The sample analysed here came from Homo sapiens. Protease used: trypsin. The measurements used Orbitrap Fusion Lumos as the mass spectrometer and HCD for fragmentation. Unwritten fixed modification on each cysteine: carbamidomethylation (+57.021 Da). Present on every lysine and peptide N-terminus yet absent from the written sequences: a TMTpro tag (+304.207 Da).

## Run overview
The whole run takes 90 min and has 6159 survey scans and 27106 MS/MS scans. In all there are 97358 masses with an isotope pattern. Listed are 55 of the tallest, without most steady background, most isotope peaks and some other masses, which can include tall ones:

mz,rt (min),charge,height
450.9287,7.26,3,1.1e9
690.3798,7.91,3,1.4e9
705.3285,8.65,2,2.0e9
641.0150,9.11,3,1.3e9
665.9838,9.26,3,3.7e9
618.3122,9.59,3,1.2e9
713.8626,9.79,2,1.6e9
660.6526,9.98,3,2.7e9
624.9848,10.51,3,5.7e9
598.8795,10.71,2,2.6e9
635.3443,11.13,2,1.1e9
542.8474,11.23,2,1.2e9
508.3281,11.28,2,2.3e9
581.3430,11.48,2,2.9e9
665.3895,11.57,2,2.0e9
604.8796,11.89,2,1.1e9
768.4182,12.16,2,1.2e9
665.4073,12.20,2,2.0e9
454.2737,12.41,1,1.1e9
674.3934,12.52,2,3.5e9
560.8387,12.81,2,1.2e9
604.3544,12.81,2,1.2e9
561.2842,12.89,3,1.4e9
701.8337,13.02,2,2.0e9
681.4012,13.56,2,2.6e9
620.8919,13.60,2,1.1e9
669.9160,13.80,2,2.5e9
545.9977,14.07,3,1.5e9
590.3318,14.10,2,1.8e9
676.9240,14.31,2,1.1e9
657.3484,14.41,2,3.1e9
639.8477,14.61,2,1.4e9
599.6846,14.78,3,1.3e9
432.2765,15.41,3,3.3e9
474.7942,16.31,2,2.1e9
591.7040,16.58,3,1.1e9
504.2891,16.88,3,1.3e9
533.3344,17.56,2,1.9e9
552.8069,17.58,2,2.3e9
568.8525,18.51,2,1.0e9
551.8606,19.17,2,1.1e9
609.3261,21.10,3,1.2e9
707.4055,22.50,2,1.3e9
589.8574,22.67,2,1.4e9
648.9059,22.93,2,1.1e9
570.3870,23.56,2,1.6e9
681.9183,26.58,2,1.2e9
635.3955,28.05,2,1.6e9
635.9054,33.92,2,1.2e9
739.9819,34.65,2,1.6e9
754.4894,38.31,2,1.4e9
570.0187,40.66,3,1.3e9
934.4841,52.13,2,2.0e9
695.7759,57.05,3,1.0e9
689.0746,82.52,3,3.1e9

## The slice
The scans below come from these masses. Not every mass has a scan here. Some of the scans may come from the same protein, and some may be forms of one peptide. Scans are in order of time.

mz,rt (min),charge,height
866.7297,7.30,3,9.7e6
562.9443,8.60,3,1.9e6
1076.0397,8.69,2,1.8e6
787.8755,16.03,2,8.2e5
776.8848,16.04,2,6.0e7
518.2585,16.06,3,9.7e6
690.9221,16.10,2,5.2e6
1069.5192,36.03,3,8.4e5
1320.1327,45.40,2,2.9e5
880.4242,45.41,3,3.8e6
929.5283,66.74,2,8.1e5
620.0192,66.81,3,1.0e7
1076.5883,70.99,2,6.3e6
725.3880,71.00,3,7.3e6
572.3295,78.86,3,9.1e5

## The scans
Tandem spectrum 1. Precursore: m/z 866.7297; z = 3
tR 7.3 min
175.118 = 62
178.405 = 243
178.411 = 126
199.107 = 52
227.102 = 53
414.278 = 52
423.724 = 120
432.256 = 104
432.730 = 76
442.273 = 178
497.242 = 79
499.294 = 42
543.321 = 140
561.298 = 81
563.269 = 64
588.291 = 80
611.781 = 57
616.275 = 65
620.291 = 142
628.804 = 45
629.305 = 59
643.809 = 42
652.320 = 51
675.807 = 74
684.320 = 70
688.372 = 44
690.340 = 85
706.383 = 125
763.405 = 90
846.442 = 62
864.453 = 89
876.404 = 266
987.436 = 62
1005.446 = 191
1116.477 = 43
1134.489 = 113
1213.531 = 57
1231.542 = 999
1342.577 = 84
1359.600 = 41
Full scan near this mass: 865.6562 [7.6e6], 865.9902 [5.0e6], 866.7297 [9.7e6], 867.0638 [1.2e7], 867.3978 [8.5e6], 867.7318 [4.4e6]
Hits:
* HTYGTM[+15.9949]NNQPEEGEEESGLR | high, 99%
From: Osmosensitive cation channel TMEM63C (TMEM63C, Q9P1W3)
Assignments:
| m/z | ion |
|---|---|
| 175.118 | y1 |
| 199.107 | int PE-CO |
| 227.102 | int PE |
| 414.278 | a1 |
| 423.724 | b5-H2O++ |
| 432.256 | y4 |
| 432.730 | b5++ |
| 442.273 | b1 |
| 497.242 | b6-H2O++ |
| 543.321 | b2 |
| 561.298 | y5 |
| 563.269 | b7++ |
| 611.781 | b8-NH3++ |
| 616.275 | y11++ |
| 620.291 | b8++ |
| 675.807 | b9-NH3++ |
| 684.320 | b9++ |
| 688.372 | b3-H2O |
| 690.340 | y6 |
| 706.383 | b3 |
| 763.405 | b4 |
| 846.442 | b5-H2O |
| 864.453 | b5 |
| 876.404 | y8 |
| 987.436 | y9-H2O |
| 1005.446 | y9 |
| 1116.477 | y10-H2O |
| 1134.489 | y10 |
| 1213.531 | y11-H2O |
| 1231.542 | y11 |
| 1342.577 | y12-NH3 |
| 1359.600 | y12 |

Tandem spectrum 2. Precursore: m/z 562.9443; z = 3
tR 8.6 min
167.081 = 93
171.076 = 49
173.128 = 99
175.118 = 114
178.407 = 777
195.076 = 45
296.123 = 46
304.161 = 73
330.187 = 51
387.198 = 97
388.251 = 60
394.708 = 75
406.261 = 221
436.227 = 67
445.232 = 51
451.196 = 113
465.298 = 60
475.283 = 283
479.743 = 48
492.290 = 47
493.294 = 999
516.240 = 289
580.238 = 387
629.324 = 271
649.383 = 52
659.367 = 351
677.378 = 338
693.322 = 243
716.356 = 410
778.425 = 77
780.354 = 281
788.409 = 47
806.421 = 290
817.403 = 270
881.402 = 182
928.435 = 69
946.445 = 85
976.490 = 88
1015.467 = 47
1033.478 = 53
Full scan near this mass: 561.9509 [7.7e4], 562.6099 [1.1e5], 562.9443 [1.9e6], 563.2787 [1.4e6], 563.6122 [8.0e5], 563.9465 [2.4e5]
Hits:
* TSPSETSLEM[+15.9949]ER | high, 99%
From: Osmosensitive cation channel TMEM63C (TMEM63C, Q9P1W3)
Assignments:
| m/z | ion |
|---|---|
| 175.118 | y1 |
| 304.161 | y2 |
| 387.198 | y3-CH4SO |
| 406.261 | b1 |
| 451.196 | y3 |
| 465.298 | a2 |
| 475.283 | b2-H2O |
| 493.294 | b2 |
| 516.240 | y4-CH4SO |
| 580.238 | y4 |
| 629.324 | y5-CH4SO |
| 649.383 | a4 |
| 659.367 | b4-H2O |
| 677.378 | b4 |
| 693.322 | y5 |
| 716.356 | y6-CH4SO |
| 778.425 | a5 |
| 780.354 | y6 |
| 788.409 | b5-H2O |
| 806.421 | b5 |
| 817.403 | y7-CH4SO |
| 881.402 | y7 |
| 946.445 | y8-CH4SO |
| 976.490 | b7-H2O |
| 1033.478 | y9-CH4SO |

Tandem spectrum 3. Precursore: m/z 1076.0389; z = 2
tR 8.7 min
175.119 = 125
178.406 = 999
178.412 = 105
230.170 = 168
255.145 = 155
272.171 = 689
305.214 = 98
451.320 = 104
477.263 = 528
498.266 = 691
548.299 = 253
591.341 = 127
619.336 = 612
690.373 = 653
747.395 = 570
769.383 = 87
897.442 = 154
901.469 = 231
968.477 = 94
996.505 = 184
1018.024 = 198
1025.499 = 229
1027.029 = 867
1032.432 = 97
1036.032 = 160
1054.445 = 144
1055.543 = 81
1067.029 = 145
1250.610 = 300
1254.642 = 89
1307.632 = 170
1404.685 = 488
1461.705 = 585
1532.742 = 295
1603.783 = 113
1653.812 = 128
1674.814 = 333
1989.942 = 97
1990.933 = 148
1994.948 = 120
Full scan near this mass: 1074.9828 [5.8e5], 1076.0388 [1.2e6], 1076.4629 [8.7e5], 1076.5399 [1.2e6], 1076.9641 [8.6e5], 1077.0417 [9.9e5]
Hits:
* GDAAAGPGPGAGAGAAAEPEPR | high, 99%
From: Nucleoredoxin (NXN, Q6DKJ4)
Assignments:
| m/z | ion |
|---|---|
| 175.119 | y1 |
| 255.145 | y2-NH3 |
| 272.171 | y2 |
| 305.214 | tag ion |
| 477.263 | b2 |
| 498.266 | y4 |
| 548.299 | b3 |
| 591.341 | a4 |
| 619.336 | b4 |
| 690.373 | b5 |
| 747.395 | b6 |
| 769.383 | y7 |
| 897.442 | y9 |
| 901.469 | b8 |
| 968.477 | y10 |
| 1025.499 | y11 |
| 1055.543 | b10 |
| 1067.029 | precursor-H2O++ |
| 1250.610 | y14 |
| 1254.642 | b13 |
| 1307.632 | y15 |
| 1404.685 | y16 |
| 1461.705 | y17 |
| 1532.742 | y18 |
| 1603.783 | y19 |
| 1653.812 | b18 |
| 1674.814 | y20 |

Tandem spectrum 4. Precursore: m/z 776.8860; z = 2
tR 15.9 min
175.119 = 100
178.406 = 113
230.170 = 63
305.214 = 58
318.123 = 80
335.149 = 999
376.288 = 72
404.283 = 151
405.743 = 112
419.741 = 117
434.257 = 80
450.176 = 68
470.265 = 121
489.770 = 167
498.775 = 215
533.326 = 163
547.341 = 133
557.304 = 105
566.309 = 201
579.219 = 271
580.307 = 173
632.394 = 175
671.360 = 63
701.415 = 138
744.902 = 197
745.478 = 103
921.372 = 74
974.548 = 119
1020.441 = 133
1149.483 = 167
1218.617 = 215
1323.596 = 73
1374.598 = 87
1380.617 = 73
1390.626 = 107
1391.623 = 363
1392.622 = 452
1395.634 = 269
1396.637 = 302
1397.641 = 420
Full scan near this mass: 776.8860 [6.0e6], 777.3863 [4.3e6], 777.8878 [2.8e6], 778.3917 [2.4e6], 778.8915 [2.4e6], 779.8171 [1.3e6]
Hits:
* VEVLNDEDCR | high, 99%
From: Nucleoredoxin (NXN, Q6DKJ4)
Assignments:
| m/z | ion |
|---|---|
| 175.119 | y1 |
| 305.214 | tag ion |
| 318.123 | y2-NH3 |
| 335.149 | y2 |
| 376.288 | a1 |
| 404.283 | b1 |
| 450.176 | y3 |
| 533.326 | b2 |
| 579.219 | y4 |
| 632.394 | b3 |
| 745.478 | b4 |
| 921.372 | y7 |
| 974.548 | b6 |
| 1020.441 | y8 |
| 1149.483 | y9 |
| 1218.617 | b8 |

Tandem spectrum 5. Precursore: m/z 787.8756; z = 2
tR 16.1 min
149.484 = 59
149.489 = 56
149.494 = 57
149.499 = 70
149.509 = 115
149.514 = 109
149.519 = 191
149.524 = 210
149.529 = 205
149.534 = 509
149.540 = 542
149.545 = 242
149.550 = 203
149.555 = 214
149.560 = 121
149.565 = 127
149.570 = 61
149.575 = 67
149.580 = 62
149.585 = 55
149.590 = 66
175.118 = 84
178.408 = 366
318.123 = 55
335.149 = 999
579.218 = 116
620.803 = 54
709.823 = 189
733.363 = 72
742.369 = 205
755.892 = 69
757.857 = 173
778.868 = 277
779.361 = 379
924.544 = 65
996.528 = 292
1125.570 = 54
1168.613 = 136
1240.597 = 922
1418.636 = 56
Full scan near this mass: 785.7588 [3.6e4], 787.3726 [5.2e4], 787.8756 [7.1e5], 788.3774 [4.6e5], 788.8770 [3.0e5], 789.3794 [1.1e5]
Hits:
* VEVLNDEDCR plus a sodium ion in place of a proton (+21.982 Da), site not determined | low, 40%
* something else | low, 60%
From: Nucleoredoxin (NXN, Q6DKJ4), if the peptide is right
Assignments:
| m/z | ion |
|---|---|
| 175.118 | y1 |
| 318.123 | y2-NH3 |
| 335.149 | y2 |
| 579.218 | y4 |
| 778.868 | precursor-H2O++ |
| 779.361 | precursor-NH3++ |
| 996.528 | b6 |
| 1125.570 | b7 |
| 1240.597 | b8 |

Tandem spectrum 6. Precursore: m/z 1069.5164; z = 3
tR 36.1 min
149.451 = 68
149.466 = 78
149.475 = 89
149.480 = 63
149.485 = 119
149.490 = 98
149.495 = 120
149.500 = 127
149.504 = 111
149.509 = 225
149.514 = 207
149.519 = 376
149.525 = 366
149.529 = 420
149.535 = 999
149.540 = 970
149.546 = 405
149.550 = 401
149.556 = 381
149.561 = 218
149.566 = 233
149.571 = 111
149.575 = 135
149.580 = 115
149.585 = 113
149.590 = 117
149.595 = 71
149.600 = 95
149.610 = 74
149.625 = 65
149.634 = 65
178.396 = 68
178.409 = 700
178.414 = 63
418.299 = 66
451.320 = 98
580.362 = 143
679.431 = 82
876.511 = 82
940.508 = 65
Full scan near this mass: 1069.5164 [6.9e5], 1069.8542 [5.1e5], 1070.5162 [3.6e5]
Hits: unidentified

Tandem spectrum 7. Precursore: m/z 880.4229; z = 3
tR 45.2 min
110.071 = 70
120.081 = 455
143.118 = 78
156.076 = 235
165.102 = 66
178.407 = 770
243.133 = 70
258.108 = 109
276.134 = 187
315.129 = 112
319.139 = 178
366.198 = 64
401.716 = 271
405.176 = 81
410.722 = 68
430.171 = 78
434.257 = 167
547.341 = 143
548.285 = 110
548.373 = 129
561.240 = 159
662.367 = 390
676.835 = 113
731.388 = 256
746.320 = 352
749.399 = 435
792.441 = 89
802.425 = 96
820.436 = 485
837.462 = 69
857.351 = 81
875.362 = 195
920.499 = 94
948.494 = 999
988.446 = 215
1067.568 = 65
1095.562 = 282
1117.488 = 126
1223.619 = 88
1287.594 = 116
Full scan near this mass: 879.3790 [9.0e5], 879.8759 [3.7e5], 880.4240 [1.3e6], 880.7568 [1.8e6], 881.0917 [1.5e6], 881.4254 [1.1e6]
Hits:
* ELDSAQFQEGLELEGQNQYH | high, 99%
From: Osmosensitive cation channel TMEM63C (TMEM63C, Q9P1W3)
Assignments:
| m/z | ion |
|---|---|
| 110.071 | Imm-H |
| 120.081 | Imm-F |
| 156.076 | y1 |
| 243.133 | int LE |
| 258.108 | int QE |
| 276.134 | int QF |
| 315.129 | int QEG |
| 319.139 | y2 |
| 405.176 | int FQE |
| 430.171 | y3-NH3 |
| 434.257 | b1 |
| 547.341 | b2 |
| 561.240 | y4 |
| 662.367 | b3 |
| 731.388 | b4-H2O |
| 746.320 | y6 |
| 749.399 | b4 |
| 792.441 | a5 |
| 802.425 | b5-H2O |
| 820.436 | b5 |
| 857.351 | y7-H2O |
| 875.362 | y7 |
| 920.499 | a6 |
| 948.494 | b6 |
| 988.446 | y8 |
| 1067.568 | a7 |
| 1095.562 | b7 |
| 1117.488 | y9 |
| 1223.619 | b8 |
| 1287.594 | y11 |

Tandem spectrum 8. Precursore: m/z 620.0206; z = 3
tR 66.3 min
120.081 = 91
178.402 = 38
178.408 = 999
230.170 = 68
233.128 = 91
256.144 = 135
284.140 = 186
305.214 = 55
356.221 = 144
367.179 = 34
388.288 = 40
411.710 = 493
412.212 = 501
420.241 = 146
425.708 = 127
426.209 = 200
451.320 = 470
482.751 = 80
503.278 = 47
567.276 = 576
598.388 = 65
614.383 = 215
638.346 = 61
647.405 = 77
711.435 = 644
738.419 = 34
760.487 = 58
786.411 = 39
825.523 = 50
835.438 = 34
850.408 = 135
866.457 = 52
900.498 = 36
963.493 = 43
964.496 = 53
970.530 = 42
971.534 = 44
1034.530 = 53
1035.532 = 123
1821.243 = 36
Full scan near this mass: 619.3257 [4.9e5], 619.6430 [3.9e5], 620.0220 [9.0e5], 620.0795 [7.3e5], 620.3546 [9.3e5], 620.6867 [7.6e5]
Hits:
* DM[+15.9949]PWLALPYK | high, 99%
From: Nucleoredoxin (NXN, Q6DKJ4)
Assignments:
| m/z | ion |
|---|---|
| 305.214 | tag ion |
| 356.221 | y3++ |
| 420.241 | b1 |
| 451.320 | y1 |
| 503.278 | b2-CH4SO |
| 567.276 | b2 |
| 614.383 | y2 |
| 711.435 | y3 |
| 786.411 | b4-CH4SO |
| 850.408 | b4 |
| 963.493 | b5 |
| 964.496 | b5 isotope |
| 970.530 | b6-CH4SO |
| 971.534 | b6-CH4SO isotope |
| 1034.530 | b6 |

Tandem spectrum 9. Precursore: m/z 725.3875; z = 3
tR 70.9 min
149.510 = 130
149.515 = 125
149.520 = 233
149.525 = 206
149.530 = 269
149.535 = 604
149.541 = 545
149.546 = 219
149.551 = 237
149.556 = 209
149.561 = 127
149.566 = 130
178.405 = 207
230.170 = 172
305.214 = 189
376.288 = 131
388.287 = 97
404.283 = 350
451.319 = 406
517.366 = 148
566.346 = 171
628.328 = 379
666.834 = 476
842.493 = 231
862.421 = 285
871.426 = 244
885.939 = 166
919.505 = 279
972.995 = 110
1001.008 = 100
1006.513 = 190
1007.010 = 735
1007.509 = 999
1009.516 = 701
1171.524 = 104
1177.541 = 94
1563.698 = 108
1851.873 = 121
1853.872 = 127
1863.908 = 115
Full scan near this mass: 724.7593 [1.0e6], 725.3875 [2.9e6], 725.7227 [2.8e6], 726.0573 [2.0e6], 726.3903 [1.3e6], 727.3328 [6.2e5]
Hits:
* VLGTEDLYDYIDK and a sodium ion in place of a proton (+21.982 Da), position not fixed by the fragments | fairly high, 90%
From: Casein kinase II subunit alpha (CSNK2A1, P68400)
Assignments:
| m/z | ion |
|---|---|
| 305.214 | tag ion |
| 376.288 | a1 |
| 404.283 | b1 |
| 451.319 | y1 |
| 517.366 | b2 |
| 566.346 | y2 |
| 628.328 | y7++ |
| 842.493 | y4 |
| 885.939 | y12++ |
| 919.505 | b6 |

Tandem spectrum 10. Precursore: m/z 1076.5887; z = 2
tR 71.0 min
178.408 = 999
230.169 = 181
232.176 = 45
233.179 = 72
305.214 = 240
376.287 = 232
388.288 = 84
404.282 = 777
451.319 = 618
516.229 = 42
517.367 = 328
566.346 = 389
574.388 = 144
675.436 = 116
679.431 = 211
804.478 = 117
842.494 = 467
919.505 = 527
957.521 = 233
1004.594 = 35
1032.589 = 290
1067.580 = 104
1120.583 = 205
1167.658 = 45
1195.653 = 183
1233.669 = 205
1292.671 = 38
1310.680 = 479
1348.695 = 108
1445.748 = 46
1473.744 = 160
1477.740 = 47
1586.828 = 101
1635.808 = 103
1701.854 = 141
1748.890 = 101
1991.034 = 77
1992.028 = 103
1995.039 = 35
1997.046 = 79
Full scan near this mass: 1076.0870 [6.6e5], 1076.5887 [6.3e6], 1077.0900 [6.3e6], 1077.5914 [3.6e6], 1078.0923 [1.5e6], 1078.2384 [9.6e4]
Relative to scan 9, the neutral mass is about 21.98 Da lighter. The peaks in common include scan 9's b1, b2, b6, y1, y2 and y4.
Hits:
* VLGTEDLYDYIDK | high, 99%
From: Casein kinase II subunit alpha (CSNK2A1, P68400)
Assignments:
| m/z | ion |
|---|---|
| 305.214 | tag ion |
| 376.287 | a1 |
| 404.282 | b1 |
| 451.319 | y1 |
| 517.367 | b2 |
| 566.346 | y2 |
| 574.388 | b3 |
| 675.436 | b4 |
| 679.431 | y3 |
| 804.478 | b5 |
| 842.494 | y4 |
| 919.505 | b6 |
| 957.521 | y5 |
| 1004.594 | a7 |
| 1032.589 | b7 |
| 1067.580 | precursor-H2O++ |
| 1120.583 | y6 |
| 1167.658 | a8 |
| 1195.653 | b8 |
| 1233.669 | y7 |
| 1292.671 | b9-H2O |
| 1310.680 | b9 |
| 1348.695 | y8 |
| 1445.748 | a10 |
| 1473.744 | b10 |
| 1477.740 | y9 |
| 1586.828 | b11 |
| 1635.808 | y11 |
| 1701.854 | b12 |
| 1748.890 | y12 |

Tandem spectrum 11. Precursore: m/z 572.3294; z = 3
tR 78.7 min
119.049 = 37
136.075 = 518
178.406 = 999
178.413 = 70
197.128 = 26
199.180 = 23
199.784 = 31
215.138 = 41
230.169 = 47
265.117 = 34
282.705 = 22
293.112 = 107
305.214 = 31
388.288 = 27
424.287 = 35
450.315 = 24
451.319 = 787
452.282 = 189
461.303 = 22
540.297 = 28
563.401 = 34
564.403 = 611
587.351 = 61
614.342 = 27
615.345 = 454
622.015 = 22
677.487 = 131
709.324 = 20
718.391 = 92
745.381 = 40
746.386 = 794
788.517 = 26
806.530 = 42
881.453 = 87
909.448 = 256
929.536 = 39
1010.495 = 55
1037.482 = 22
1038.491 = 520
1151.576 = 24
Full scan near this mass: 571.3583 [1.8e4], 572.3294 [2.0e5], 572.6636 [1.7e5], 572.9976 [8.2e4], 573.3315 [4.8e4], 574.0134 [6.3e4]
Hits:
* FYMYEILK | low, 50%
* FYMYELLK | low, 50%
Mass alone cannot separate the I and L versions.
From: Casein kinase II subunit alpha (CSNK2A1, P68400) (or a close relative)
Assignments, taking the likeliest candidate:
| m/z | ion |
|---|---|
| 136.075 | Imm-Y |
| 265.117 | int YE-CO |
| 282.705 | y2++ |
| 293.112 | int YE |
| 305.214 | tag ion |
| 424.287 | a1 |
| 451.319 | y1 |
| 452.282 | b1 |
| 564.403 | y2 |
| 587.351 | a2 |
| 615.345 | b2 |
| 677.487 | y3 |
| 718.391 | a3 |
| 746.386 | b3 |
| 788.517 | y4-H2O |
| 806.530 | y4 |
| 881.453 | a4 |
| 909.448 | b4 |
| 1010.495 | a5 |
| 1038.491 | b5 |
| 1151.576 | b6 |

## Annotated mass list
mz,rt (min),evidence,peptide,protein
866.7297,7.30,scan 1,HTYGTM[+15.9949]NNQPEEGEEESGLR,TMEM63C
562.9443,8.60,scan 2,TSPSETSLEM[+15.9949]ER,TMEM63C
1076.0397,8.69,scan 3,GDAAAGPGPGAGAGAAAEPEPR,NXN
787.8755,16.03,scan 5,VEVLNDEDCR with a sodium ion in place of a proton (+21.982 Da) (unlocalised) (only a guess),"NXN, if the peptide is right"
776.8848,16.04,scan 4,VEVLNDEDCR,NXN
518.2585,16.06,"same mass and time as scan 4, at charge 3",VEVLNDEDCR,NXN
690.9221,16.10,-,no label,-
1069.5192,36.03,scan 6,no label,-
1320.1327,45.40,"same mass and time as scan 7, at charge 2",ELDSAQFQEGLELEGQNQYH,TMEM63C
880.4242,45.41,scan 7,ELDSAQFQEGLELEGQNQYH,TMEM63C
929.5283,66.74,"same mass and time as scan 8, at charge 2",DM[+15.9949]PWLALPYK,NXN
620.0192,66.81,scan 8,DM[+15.9949]PWLALPYK,NXN
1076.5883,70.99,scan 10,VLGTEDLYDYIDK,CSNK2A1
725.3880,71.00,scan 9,VLGTEDLYDYIDK with a sodium ion in place of a proton (+21.982 Da) (unlocalised),CSNK2A1
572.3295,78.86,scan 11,FYMYEILK (I or L uncertain),CSNK2A1 (or a close relative)

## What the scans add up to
- Scans 1, 2 and 7: 3 peptides of Osmosensitive cation channel TMEM63C (TMEM63C, Q9P1W3). These scans cover residues 90-101, 763-782 and 787-806 of its 806 residues.
- Scans 3, 4 and 8: 3 peptides of Nucleoredoxin (NXN, Q6DKJ4). These scans cover residues 62-83, 106-115 and 294-303 of its 435 residues. Scan 5 may belong here too.
- Scans 9, 10 and 11: 2 peptides of Casein kinase II subunit alpha (CSNK2A1, P68400). These scans cover residues 135-142 and 248-260 of its 391 residues. 1 of the peptides could also come from a close relative.